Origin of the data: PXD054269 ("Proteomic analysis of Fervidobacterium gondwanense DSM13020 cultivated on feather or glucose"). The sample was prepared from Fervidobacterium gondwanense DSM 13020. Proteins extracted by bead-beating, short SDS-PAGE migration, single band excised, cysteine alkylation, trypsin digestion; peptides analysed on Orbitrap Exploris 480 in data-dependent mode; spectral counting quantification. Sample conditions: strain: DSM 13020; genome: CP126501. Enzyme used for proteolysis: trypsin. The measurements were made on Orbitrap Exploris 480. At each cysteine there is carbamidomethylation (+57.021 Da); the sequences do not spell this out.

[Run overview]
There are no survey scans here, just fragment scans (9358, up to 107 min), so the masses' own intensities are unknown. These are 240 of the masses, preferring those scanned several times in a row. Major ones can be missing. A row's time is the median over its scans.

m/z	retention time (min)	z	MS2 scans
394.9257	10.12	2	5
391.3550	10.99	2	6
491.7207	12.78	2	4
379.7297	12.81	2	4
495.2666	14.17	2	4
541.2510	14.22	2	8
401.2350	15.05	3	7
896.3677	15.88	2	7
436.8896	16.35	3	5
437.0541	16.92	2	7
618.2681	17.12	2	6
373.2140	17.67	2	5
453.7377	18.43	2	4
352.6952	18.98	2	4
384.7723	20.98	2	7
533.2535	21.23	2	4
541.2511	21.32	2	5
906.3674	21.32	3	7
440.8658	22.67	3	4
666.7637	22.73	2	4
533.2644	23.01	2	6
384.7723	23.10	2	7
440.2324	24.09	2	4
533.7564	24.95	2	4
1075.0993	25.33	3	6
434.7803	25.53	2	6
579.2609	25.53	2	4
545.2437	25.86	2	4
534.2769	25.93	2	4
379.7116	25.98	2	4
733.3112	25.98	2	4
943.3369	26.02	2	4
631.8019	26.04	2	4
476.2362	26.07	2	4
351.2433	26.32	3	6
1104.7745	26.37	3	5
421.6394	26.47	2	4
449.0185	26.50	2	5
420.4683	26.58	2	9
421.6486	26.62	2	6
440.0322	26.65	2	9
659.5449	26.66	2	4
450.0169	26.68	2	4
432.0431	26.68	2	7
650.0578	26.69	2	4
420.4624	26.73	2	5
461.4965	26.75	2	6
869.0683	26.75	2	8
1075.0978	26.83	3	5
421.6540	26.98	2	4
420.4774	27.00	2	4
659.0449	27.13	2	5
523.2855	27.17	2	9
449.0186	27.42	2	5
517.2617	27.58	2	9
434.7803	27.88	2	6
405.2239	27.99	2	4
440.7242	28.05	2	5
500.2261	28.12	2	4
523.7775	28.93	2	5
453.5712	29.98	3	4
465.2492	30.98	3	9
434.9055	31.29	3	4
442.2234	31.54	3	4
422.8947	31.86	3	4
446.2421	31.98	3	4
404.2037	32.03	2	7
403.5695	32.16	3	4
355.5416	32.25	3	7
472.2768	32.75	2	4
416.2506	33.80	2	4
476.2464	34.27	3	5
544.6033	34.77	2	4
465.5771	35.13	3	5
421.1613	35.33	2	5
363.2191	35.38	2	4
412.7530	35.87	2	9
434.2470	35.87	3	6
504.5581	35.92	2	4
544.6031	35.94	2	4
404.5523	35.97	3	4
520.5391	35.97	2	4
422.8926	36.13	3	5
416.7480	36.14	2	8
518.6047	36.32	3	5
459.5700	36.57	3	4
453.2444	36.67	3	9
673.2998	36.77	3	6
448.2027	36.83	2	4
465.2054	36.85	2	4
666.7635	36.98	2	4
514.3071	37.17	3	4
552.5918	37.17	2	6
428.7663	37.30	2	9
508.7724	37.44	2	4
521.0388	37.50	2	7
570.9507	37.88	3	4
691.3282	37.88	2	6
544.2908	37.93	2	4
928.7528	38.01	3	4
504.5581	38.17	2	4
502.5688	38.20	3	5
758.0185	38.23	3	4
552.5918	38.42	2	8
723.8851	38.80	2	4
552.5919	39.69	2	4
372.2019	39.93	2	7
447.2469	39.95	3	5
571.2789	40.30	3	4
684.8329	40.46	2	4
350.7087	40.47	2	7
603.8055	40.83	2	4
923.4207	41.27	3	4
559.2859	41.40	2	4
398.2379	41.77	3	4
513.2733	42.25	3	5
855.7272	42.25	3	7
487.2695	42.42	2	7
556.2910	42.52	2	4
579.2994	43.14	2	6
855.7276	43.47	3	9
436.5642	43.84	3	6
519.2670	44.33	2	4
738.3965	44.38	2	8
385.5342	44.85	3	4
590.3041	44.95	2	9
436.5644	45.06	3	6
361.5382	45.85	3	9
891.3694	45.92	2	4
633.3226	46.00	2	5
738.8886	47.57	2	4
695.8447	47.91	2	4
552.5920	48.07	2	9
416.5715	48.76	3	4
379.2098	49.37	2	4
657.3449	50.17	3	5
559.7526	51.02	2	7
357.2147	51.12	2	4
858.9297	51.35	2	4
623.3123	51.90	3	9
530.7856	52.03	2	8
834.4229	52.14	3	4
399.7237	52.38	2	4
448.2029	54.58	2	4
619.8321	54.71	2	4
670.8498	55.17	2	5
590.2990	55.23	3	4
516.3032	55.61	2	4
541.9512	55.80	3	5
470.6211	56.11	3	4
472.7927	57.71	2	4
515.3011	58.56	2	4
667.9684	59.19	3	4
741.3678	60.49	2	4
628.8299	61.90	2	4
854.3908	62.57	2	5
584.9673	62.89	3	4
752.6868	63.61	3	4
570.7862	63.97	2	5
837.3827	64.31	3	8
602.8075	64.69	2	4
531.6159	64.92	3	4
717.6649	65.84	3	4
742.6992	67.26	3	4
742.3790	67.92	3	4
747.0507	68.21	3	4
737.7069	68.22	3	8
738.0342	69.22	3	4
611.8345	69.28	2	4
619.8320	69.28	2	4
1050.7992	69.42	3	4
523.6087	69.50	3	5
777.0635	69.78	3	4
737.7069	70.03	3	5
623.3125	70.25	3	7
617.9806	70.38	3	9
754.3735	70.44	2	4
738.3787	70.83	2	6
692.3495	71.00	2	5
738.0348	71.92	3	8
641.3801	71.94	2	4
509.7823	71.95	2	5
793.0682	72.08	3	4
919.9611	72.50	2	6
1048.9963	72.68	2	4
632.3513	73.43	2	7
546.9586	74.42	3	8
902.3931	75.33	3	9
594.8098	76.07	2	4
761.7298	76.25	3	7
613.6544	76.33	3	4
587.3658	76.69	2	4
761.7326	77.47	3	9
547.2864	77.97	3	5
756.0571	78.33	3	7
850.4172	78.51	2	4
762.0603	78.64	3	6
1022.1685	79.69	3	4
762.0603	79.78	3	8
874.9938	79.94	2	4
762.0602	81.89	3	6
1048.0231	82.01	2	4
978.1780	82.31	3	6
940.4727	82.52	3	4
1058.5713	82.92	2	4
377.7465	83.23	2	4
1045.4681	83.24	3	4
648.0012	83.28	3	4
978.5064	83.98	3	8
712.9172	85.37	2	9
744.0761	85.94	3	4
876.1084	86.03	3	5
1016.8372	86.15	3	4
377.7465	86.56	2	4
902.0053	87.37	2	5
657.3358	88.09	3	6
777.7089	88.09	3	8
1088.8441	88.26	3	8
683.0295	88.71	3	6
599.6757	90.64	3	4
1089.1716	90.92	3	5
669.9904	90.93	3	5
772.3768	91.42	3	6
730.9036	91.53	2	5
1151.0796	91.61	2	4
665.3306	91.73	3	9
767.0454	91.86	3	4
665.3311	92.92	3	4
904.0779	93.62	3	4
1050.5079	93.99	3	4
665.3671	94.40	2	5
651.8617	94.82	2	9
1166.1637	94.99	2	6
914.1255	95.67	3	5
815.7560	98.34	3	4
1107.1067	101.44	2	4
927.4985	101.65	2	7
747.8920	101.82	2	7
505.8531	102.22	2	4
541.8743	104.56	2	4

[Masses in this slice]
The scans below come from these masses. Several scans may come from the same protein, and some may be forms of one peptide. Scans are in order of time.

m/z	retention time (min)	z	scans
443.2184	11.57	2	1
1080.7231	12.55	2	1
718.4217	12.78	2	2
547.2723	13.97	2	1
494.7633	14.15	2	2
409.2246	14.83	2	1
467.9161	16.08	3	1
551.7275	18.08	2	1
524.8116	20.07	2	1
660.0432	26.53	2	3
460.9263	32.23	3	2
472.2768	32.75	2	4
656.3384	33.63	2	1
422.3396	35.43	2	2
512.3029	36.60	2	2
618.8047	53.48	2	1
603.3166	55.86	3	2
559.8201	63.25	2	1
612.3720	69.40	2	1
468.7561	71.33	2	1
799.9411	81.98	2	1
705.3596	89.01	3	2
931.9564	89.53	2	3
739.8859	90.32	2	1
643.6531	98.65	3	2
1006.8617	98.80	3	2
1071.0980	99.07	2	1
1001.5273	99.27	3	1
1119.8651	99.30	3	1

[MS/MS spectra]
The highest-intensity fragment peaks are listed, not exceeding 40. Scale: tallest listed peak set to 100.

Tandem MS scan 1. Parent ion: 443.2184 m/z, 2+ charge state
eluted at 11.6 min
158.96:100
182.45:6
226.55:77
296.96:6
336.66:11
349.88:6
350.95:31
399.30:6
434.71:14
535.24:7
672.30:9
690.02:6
Best hit: GRHESGSR (prob. 70%)
Fragment assignments:
535.24 → y5+
672.30 → y6+
336.66 → y6++
434.71 → precursor-NH3++

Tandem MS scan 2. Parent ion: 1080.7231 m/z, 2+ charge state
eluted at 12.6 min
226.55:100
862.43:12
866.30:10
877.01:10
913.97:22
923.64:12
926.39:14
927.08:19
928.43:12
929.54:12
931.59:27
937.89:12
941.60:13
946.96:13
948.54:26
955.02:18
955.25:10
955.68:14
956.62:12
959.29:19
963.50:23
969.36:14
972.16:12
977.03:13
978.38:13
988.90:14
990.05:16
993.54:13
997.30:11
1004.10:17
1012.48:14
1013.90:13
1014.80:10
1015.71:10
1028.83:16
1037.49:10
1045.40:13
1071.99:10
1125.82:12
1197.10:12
Best hit: unidentified

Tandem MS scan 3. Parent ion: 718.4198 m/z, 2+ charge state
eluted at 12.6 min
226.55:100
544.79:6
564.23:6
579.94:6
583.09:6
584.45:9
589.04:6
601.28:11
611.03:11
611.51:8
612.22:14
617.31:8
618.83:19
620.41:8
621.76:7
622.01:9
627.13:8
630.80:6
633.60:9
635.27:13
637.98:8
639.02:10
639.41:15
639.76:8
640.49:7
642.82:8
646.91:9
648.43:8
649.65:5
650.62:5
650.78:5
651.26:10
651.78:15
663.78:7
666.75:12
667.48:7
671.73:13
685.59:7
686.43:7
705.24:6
Best hit: none found

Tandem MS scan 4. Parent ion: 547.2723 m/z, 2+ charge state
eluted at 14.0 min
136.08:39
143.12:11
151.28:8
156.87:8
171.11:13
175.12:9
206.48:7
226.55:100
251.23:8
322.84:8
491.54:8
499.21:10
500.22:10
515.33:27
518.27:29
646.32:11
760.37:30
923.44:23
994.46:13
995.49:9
Best hit: VAYNQGNTAR (prob. 99%)
Source protein: Peptide/nickel transport system substrate-binding protein (SAMN02745226_00706, A0A1M7SBG3)
Fragment assignments:
175.12 → y1+
518.27 → y5+
646.32 → y6+
760.37 → y7+
923.44 → y8+
994.46 → y9+
171.11 → b2+
143.12 → a2+
136.08 → imm(Y)

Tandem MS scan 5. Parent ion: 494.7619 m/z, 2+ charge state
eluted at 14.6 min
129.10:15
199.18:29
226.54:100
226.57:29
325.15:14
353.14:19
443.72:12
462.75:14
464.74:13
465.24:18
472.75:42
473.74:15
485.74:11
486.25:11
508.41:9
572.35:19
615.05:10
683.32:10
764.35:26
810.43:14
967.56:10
Best hit: no peptide assigned

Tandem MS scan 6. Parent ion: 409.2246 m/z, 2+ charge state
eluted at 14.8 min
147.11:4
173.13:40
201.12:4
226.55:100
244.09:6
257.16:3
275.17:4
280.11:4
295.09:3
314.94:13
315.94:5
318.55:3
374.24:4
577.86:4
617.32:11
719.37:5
Best hit: SIENVQK (prob. 70%)
Source protein: Uncharacterized protein (SAMN02745226_00390, A0A1M7RZY9), if the peptide is right
Fragment assignments:
147.11 → y1+
275.17 → y2+
374.24 → y3+
617.32 → y5+
201.12 → b2+
257.16 → y2-H2O+
173.13 → a2+

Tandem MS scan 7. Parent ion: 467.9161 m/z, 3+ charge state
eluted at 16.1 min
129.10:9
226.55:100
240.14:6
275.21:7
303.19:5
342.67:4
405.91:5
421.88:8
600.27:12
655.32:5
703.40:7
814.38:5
Best hit: ADREQVDALEKK (prob. 90%)
Source protein: Uncharacterized protein (SAMN02745226_00390, A0A1M7RZY9)
Fragment assignments:
275.21 → y2+
703.40 → y6+
600.27 → b5+
814.38 → b7+
129.10 → y1-H2O+

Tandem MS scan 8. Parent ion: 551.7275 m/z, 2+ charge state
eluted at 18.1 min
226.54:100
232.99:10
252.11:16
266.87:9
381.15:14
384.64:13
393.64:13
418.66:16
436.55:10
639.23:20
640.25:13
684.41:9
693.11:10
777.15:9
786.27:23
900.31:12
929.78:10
Best hit: NHEEEM(ox)NAL (prob. 99%)
Fragment assignments:
252.11 → b2+
381.15 → b3+
639.23 → b5+
786.27 → b6+
900.31 → b7+
384.64 → b6-H2O++

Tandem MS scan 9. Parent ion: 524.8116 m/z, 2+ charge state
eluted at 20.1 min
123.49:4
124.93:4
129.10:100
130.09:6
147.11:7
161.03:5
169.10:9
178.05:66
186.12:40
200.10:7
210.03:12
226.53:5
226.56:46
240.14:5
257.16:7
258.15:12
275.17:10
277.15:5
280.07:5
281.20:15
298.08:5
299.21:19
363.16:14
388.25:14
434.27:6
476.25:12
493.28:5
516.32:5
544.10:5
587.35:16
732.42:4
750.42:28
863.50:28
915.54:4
Best hit: GKLYAQIQK (prob. 99%)
Source protein: Peptide/nickel transport system substrate-binding protein (SAMN02745226_00706, A0A1M7SBG3)
Fragment assignments:
147.11 → y1+
275.17 → y2+
388.25 → y3+
516.32 → y4+
587.35 → y5+
750.42 → y6+
863.50 → y7+
186.12 → b2+
299.21 → b3+
129.10 → y1-H2O+
130.09 → y1-NH3+
257.16 → y2-H2O+
258.15 → y2-NH3+
169.10 → b2-NH3+
281.20 → b3-H2O+
363.16 → internal-YAQ
476.25 → internal-LYAQ

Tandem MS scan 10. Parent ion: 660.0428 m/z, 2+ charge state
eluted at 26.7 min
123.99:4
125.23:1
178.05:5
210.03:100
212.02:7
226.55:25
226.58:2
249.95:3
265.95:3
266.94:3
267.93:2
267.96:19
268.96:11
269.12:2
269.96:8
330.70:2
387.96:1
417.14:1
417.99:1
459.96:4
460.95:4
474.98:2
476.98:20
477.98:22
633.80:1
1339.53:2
Best hit: no reliable match

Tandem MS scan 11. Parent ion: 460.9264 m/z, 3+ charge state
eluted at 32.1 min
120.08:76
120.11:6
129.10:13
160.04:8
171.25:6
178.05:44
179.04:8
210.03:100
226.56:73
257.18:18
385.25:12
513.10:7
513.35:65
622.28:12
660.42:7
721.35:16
Best hit: DGGKTYVFPIRK (prob. 90%)
Source protein: Peptide/nickel transport system substrate-binding protein (SAMN02745226_00706, A0A1M7SBG3)
Fragment assignments:
513.35 → y4+
257.18 → y4++
660.42 → y5+
622.28 → b6+
721.35 → b7+
129.10 → y1-H2O+
120.08 → imm(F)

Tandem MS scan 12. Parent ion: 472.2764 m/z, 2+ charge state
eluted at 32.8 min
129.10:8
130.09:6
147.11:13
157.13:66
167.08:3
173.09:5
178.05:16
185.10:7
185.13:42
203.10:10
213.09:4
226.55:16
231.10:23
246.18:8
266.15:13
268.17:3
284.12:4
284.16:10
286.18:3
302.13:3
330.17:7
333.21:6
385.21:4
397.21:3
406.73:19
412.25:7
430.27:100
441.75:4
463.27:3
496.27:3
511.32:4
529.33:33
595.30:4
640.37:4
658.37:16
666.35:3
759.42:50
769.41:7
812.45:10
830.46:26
Best hit: LATEVPSVK (prob. 99%)
Source protein: Peptide/nickel transport system substrate-binding protein (SAMN02745226_00706, A0A1M7SBG3)
Fragment assignments:
147.11 → y1+
246.18 → y2+
333.21 → y3+
430.27 → y4+
529.33 → y5+
658.37 → y6+
759.42 → y7+
830.46 → y8+
185.13 → b2+
286.18 → b3+
129.10 → y1-H2O+
130.09 → y1-NH3+
412.25 → y4-H2O+
511.32 → y5-H2O+
640.37 → y6-H2O+
812.45 → y8-H2O+
406.73 → y8-H2O++
268.17 → b3-H2O+
397.21 → b4-H2O+
496.27 → b5-H2O+
157.13 → a2+
463.27 → precursor-H2O++
173.09 → internal-AT
203.10 → internal-TE-CO
213.09 → internal-TE-H2O
231.10 → internal-TE
266.15 → internal-VPS-H2O
284.12 → internal-ATE-H2O
284.16 → internal-VPS
302.13 → internal-ATE
330.17 → internal-TEV

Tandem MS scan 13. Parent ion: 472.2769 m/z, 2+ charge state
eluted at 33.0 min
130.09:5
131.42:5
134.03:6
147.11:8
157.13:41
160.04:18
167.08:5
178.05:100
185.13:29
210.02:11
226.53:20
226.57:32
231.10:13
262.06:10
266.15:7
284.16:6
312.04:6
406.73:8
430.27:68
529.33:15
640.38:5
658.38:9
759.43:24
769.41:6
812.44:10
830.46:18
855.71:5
Same precursor as scan 12 and at about the same time. Shared peaks include that scan's b2+, y1+, y4+, y5+, y6+, y7+ and y8+.
Best hit: LATEVPSVK (prob. 99%)
Source protein: Peptide/nickel transport system substrate-binding protein (SAMN02745226_00706, A0A1M7SBG3)
Fragment assignments:
147.11 → y1+
430.27 → y4+
529.33 → y5+
658.38 → y6+
759.43 → y7+
830.46 → y8+
185.13 → b2+
130.09 → y1-NH3+
812.44 → y8-H2O+
406.73 → y8-H2O++
157.13 → a2+
231.10 → internal-TE
266.15 → internal-VPS-H2O
284.16 → internal-VPS

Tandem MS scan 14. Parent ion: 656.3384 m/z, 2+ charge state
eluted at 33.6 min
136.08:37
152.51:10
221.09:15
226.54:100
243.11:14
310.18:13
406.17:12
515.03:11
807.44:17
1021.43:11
Best hit: YGGQVQQLQYK (prob. 90%)
Source protein: Amino acid/amide ABC transporter substrate-binding protein, HAAT family (SAMN02745226_01630, A0A1M7T6Y7)
Fragment assignments:
310.18 → y2+
807.44 → y6+
221.09 → b2+
406.17 → b4+
243.11 → internal-GGQ
136.08 → imm(Y)

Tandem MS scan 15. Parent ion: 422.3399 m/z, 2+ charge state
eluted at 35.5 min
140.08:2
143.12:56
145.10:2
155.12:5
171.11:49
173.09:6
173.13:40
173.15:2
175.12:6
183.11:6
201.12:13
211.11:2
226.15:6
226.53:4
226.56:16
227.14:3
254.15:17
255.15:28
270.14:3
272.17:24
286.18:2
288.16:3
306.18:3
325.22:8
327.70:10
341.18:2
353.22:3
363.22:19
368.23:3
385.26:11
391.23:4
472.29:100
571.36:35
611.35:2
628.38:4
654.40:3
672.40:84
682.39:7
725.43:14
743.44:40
Best hit: none found
Several fragments fit a peptide of similar m/z: VATVSLPR/2 at m/z 421.76, with b2+ 171.11, y1+ 175.12, y2+ 272.17, y3+ 385.26, y4+ 472.29, y5+ 571.36, y6+ 672.40, y7+ 743.44

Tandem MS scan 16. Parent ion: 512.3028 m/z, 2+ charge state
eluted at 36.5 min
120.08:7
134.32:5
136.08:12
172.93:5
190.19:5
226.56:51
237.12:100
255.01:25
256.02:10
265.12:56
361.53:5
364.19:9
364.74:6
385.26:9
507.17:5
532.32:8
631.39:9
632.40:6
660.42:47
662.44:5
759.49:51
Compared with scan 11, this peptide measures about 357.17 Da lighter. Recurring here: scan 11's y5+. Moved by the same mass: that scan's b6+ to 265.12 (b2+ here), b7+ to 364.19 (b3+ here).
Best hit: TYVFPIRK (prob. 85%)
Source protein: Peptide/nickel transport system substrate-binding protein (SAMN02745226_00706, A0A1M7SBG3)
Fragment assignments:
660.42 → y5+
759.49 → y6+
265.12 → b2+
364.19 → b3+
237.12 → a2+
120.08 → imm(F)
136.08 → imm(Y)

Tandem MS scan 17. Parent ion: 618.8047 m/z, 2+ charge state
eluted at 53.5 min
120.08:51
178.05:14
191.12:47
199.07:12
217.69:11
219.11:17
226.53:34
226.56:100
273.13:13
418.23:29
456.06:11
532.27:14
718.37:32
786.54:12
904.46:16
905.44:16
Best hit: AFNWSVNPSSK (prob. 99%)
Source protein: Peptide/nickel transport system substrate-binding protein (SAMN02745226_00706, A0A1M7SBG3)
Fragment assignments:
418.23 → y4+
532.27 → y5+
718.37 → y7+
904.46 → y8+
219.11 → b2+
191.12 → a2+
120.08 → imm(F)

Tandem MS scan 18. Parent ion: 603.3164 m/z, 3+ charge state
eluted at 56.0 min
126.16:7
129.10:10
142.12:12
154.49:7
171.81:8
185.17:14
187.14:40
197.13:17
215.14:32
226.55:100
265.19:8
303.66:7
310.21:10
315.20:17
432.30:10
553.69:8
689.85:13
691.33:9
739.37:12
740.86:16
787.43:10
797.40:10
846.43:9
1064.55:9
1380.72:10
Best hit: ITLVANENYW(kyn)REPAK (prob. 35%)
Source protein: Peptide/nickel transport system substrate-binding protein (SAMN02745226_00706, A0A1M7SBG3), if the peptide is right
Fragment assignments:
315.20 → y3+
691.33 → y11++
740.86 → y12++
797.40 → y13++
215.14 → b2+
129.10 → y1-H2O+
197.13 → b2-H2O+
310.21 → b3-H2O+
187.14 → a2+

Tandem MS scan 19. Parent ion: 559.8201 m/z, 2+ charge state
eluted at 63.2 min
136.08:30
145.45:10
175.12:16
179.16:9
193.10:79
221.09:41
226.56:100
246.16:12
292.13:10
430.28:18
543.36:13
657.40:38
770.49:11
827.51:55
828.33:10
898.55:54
Best hit: GYAGLNLAIAR (prob. 99%)
Source protein: DUF5723 domain-containing protein (SAMN02745226_00395, A0A1M7S0X8)
Fragment assignments:
175.12 → y1+
246.16 → y2+
430.28 → y4+
543.36 → y5+
657.40 → y6+
770.49 → y7+
827.51 → y8+
898.55 → y9+
221.09 → b2+
292.13 → b3+
193.10 → a2+
136.08 → imm(Y)

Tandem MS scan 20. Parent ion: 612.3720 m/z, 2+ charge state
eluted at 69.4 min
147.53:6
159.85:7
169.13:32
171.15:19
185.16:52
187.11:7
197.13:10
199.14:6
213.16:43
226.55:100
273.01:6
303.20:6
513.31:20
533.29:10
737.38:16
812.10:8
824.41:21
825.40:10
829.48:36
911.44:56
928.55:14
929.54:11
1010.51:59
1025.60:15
Best hit: VVPVDLNAIGVK (prob. 90%)
Source protein: Multiple sugar transport system substrate-binding protein (SAMN02745226_01119, A0A1M7SPV2)
Fragment assignments:
303.20 → y3+
829.48 → y8+
928.55 → y9+
1025.60 → y10+
513.31 → y10++
199.14 → b2+
171.15 → a2+
Probably co-isolated: LVVSSGFGGMLR/2 at m/z 611.83, with b2+ 213.16, y5+ 533.29, y7+ 737.38, y8+ 824.41, y9+ 911.44, y10+ 1010.51

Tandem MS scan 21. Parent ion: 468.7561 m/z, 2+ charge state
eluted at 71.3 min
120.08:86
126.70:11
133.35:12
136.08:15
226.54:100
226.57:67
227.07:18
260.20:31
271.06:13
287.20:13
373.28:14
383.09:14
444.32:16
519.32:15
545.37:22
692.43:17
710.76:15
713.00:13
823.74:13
Best hit: EDFTALLK (prob. 99%)
Source protein: DUF5723 domain-containing protein (SAMN02745226_00395, A0A1M7S0X8)
Fragment assignments:
260.20 → y2+
373.28 → y3+
444.32 → y4+
545.37 → y5+
692.43 → y6+
227.07 → b2-H2O+
120.08 → imm(F)

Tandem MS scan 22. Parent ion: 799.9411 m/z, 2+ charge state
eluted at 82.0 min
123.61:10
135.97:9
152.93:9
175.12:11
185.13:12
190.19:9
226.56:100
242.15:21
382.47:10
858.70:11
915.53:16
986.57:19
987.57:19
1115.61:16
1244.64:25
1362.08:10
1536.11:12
Best hit: LAGLEEANIESLALR (prob. 99%)
Source protein: Uncharacterized protein (SAMN02745226_00390, A0A1M7RZY9)
Fragment assignments:
175.12 → y1+
915.53 → y8+
986.57 → y9+
1115.61 → y10+
1244.64 → y11+
185.13 → b2+
242.15 → b3+

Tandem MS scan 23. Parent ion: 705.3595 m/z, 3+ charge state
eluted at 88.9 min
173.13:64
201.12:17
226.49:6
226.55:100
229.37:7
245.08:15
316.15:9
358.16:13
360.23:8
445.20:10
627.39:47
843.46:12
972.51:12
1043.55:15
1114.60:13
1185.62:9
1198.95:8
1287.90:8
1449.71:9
Best hit: SLDELIEEAAAETDPAVRGK (prob. 99%)
Source protein: Peptide/nickel transport system substrate-binding protein (SAMN02745226_00706, A0A1M7SBG3)
Fragment assignments:
360.23 → y3+
627.39 → y6+
843.46 → y8+
972.51 → y9+
1043.55 → y10+
1114.60 → y11+
1185.62 → y12+
201.12 → b2+
316.15 → b3+
445.20 → b4+
173.13 → a2+
245.08 → internal-DE
358.16 → internal-LDE

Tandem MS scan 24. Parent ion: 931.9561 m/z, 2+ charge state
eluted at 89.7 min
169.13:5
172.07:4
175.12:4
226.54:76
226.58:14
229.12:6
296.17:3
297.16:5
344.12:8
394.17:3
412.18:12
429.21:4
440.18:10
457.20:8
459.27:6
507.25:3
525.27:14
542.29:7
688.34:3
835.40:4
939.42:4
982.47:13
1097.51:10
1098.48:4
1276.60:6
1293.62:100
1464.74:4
Best hit: LDGNGIPVDFFNDVNAR (prob. 99%)
Source protein: Peptide/nickel transport system substrate-binding protein (SAMN02745226_00706, A0A1M7SBG3)
Fragment assignments:
175.12 → y1+
459.27 → y4+
688.34 → y6+
835.40 → y7+
982.47 → y8+
1097.51 → y9+
1293.62 → y11+
229.12 → b2+
457.20 → b5+
1276.60 → y11-NH3+
440.18 → b5-NH3+
429.21 → a5+
172.07 → internal-GN
344.12 → internal-DGNG

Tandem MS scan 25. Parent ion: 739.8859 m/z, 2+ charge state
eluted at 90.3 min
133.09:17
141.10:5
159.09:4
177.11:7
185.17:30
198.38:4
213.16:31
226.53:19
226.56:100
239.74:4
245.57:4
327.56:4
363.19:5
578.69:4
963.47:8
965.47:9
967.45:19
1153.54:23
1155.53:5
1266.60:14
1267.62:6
Best hit: VIIWGIDEW(kyn)STR (prob. 30%)
Source protein: Peptide/nickel transport system substrate-binding protein (SAMN02745226_00706, A0A1M7SBG3), if the peptide is right
Fragment assignments:
363.19 → y3+
967.45 → y8+
1153.54 → y9+
1266.60 → y10+
213.16 → b2+
185.17 → a2+
159.09 → imm(W)

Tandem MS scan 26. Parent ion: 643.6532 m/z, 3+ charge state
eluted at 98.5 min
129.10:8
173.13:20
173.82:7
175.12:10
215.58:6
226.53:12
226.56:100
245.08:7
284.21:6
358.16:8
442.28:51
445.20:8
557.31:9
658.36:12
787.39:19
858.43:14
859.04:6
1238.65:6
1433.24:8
Relative to scan 23, this peptide measures about 185.12 Da lighter. Recurring here: scan 23's b4+. Moved by the same mass: that scan's y3+ to 175.12 (y1+ here), y6+ to 442.28 (y4+ here), y9+ to 787.39 (y7+ here), y10+ to 858.43 (y8+ here).
Best hit: SLDELIEEAAAETDPAVR (prob. 90%)
Source protein: Peptide/nickel transport system substrate-binding protein (SAMN02745226_00706, A0A1M7SBG3)
Fragment assignments:
175.12 → y1+
442.28 → y4+
557.31 → y5+
658.36 → y6+
787.39 → y7+
858.43 → y8+
445.20 → b4+
173.13 → a2+
245.08 → internal-DE
358.16 → internal-LDE

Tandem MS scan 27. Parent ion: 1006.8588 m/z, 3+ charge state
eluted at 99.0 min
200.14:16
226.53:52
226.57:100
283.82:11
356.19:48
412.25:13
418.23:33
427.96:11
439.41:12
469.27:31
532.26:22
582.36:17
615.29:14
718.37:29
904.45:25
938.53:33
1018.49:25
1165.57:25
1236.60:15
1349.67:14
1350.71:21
Relative to scan 17, the neutral mass is about 1781.96 Da heavier. Recurring here: scan 17's y4+, y5+, y7+ and y8+.
Best hit: NIQIIENIPTM(ox)SVTVLAFNWSVNPSSK (prob. 90%)
Source protein: Peptide/nickel transport system substrate-binding protein (SAMN02745226_00706, A0A1M7SBG3)
Fragment assignments:
418.23 → y4+
532.26 → y5+
718.37 → y7+
904.45 → y8+
1018.49 → y9+
1165.57 → y10+
1236.60 → y11+
1349.67 → y12+
356.19 → b3+
469.27 → b4+
582.36 → b5+
938.53 → b8+
200.14 → a2+

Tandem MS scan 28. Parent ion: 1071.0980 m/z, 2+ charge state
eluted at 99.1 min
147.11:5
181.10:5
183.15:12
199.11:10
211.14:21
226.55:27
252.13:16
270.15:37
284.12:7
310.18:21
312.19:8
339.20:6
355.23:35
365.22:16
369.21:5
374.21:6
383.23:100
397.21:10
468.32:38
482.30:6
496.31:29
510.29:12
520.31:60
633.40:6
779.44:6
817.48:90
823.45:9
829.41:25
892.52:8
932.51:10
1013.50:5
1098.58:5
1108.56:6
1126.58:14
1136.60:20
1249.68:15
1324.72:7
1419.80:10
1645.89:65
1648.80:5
Best hit: IPTALPEGLLGFDPSLPLYK (prob. 99%)
Source protein: Peptide/nickel transport system substrate-binding protein (SAMN02745226_00706, A0A1M7SBG3)
Fragment assignments:
147.11 → y1+
310.18 → y2+
520.31 → y4+
633.40 → y5+
817.48 → y7+
932.51 → y8+
1136.60 → y10+
1249.68 → y11+
1419.80 → y13+
1645.89 → y15+
823.45 → y15++
211.14 → b2+
312.19 → b3+
383.23 → b4+
496.31 → b5+
779.44 → b8+
892.52 → b9+
1324.72 → b13+
365.22 → b4-H2O+
183.15 → a2+
355.23 → a4+
468.32 → a5+
181.10 → internal-PT-H2O
199.11 → internal-PT
252.13 → internal-PTA-H2O
270.15 → internal-PTA
284.12 → internal-PEG
374.21 → internal-PLY
397.21 → internal-LPEG
510.29 → internal-PEGLL

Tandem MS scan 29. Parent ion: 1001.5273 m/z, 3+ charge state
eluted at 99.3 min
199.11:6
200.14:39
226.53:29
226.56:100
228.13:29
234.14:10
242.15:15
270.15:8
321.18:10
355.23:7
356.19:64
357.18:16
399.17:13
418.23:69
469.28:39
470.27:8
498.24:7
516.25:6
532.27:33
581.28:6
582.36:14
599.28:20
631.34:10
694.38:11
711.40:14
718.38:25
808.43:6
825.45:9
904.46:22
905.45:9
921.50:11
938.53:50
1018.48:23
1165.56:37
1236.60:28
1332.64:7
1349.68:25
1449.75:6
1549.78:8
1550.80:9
Relative to scan 27, the neutral mass is about 15.99 Da lighter. Shared peaks include scan 27's y4+, y5+, y7+, y8+, y9+, y10+, y11+ and y12+.
Best hit: NIQIIENIPTMSVTVLAFNWSVNPSSK (prob. 99%)
Source protein: Peptide/nickel transport system substrate-binding protein (SAMN02745226_00706, A0A1M7SBG3)
Fragment assignments:
234.14 → y2+
321.18 → y3+
418.23 → y4+
532.27 → y5+
631.34 → y6+
718.38 → y7+
904.46 → y8+
1018.48 → y9+
1165.56 → y10+
1236.60 → y11+
1349.68 → y12+
1549.78 → y14+
228.13 → b2+
356.19 → b3+
469.28 → b4+
582.36 → b5+
711.40 → b6+
825.45 → b7+
938.53 → b8+
1332.64 → y12-NH3+
694.38 → b6-NH3+
808.43 → b7-NH3+
921.50 → b8-NH3+
200.14 → a2+
199.11 → internal-PT
242.15 → internal-IQ
355.23 → internal-IQI
516.25 → internal-PTMSV

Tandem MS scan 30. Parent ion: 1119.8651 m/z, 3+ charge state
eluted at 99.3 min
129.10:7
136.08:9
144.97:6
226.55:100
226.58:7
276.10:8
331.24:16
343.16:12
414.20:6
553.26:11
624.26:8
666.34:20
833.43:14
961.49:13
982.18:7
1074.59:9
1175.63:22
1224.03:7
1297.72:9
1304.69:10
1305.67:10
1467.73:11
Best hit: (pyro)-QVLDNLTM(ox)EKSDLEM(ox)QYETLQEELMALK (prob. 90%)
Fragment assignments:
331.24 → y3+
833.43 → y7+
961.49 → y8+
1074.59 → y9+
1175.63 → y10+
1304.69 → y11+
1467.73 → y12+
553.26 → b5+
666.34 → b6+
129.10 → y1-H2O+
276.10 → internal-M(ox)Q
343.16 → internal-LDN
136.08 → imm(Y)

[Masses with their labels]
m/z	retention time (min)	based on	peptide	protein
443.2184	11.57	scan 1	GRHESGSR (uncertain)	-
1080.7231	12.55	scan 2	unassigned	-
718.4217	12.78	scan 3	unassigned	-
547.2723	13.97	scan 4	VAYNQGNTAR	Peptide/nickel transport system substrate-binding protein (A0A1M7SBG3)
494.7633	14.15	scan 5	unassigned	-
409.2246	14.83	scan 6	SIENVQK (uncertain)	Uncharacterized protein (A0A1M7RZY9), if the peptide is right
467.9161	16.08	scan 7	ADREQVDALEKK	Uncharacterized protein (A0A1M7RZY9)
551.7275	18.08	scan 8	NHEEEM(ox)NAL	-
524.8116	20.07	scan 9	GKLYAQIQK	Peptide/nickel transport system substrate-binding protein (A0A1M7SBG3)
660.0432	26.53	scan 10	unassigned	-
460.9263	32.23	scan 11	DGGKTYVFPIRK	Peptide/nickel transport system substrate-binding protein (A0A1M7SBG3)
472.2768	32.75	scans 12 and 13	LATEVPSVK	Peptide/nickel transport system substrate-binding protein (A0A1M7SBG3)
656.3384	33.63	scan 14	YGGQVQQLQYK	Amino acid/amide ABC transporter substrate-binding protein, HAAT family (A0A1M7T6Y7)
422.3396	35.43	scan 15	unassigned	-
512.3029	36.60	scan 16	TYVFPIRK	Peptide/nickel transport system substrate-binding protein (A0A1M7SBG3)
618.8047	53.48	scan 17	AFNWSVNPSSK	Peptide/nickel transport system substrate-binding protein (A0A1M7SBG3)
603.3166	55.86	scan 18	ITLVANENYW(kyn)REPAK (only a guess)	Peptide/nickel transport system substrate-binding protein (A0A1M7SBG3), if the peptide is right
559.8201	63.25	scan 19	GYAGLNLAIAR	DUF5723 domain-containing protein (A0A1M7S0X8)
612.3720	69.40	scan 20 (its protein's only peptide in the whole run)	VVPVDLNAIGVK	Multiple sugar transport system substrate-binding protein (A0A1M7SPV2) (rests on one peptide)
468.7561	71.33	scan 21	EDFTALLK	DUF5723 domain-containing protein (A0A1M7S0X8)
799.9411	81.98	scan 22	LAGLEEANIESLALR	Uncharacterized protein (A0A1M7RZY9)
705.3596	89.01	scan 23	SLDELIEEAAAETDPAVRGK	Peptide/nickel transport system substrate-binding protein (A0A1M7SBG3)
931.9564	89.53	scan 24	LDGNGIPVDFFNDVNAR	Peptide/nickel transport system substrate-binding protein (A0A1M7SBG3)
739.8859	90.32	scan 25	VIIWGIDEW(kyn)STR (only a guess)	Peptide/nickel transport system substrate-binding protein (A0A1M7SBG3), if the peptide is right
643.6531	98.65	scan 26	SLDELIEEAAAETDPAVR	Peptide/nickel transport system substrate-binding protein (A0A1M7SBG3)
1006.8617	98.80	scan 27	NIQIIENIPTM(ox)SVTVLAFNWSVNPSSK	Peptide/nickel transport system substrate-binding protein (A0A1M7SBG3)
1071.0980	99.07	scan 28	IPTALPEGLLGFDPSLPLYK	Peptide/nickel transport system substrate-binding protein (A0A1M7SBG3)
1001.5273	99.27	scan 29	NIQIIENIPTMSVTVLAFNWSVNPSSK	Peptide/nickel transport system substrate-binding protein (A0A1M7SBG3)
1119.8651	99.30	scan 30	(pyro)-QVLDNLTM(ox)EKSDLEM(ox)QYETLQEELMALK	-

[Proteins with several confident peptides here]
- Scans 4, 9, 11, 12, 13, 16, 17, 23, 24, 26, 27, 28 and 29: 11 peptides of Peptide/nickel transport system substrate-binding protein (SAMN02745226_00706, A0A1M7SBG3). These scans cover residues 73-81, 87-98, 326-352, 359-375, 399-418, 445-454 and 545-571 of its 616 residues. Scans 18 and 25 may belong here too.
- Scans 7 and 22: 2 peptides of Uncharacterized protein (SAMN02745226_00390, A0A1M7RZY9). These scans cover residues 206-220 and 239-250 of its 348 residues. Scan 6 may belong here too.
- Scans 19 and 21: 2 peptides of DUF5723 domain-containing protein (SAMN02745226_00395, A0A1M7S0X8). These scans cover residues 39-46 and 341-351 of its 409 residues.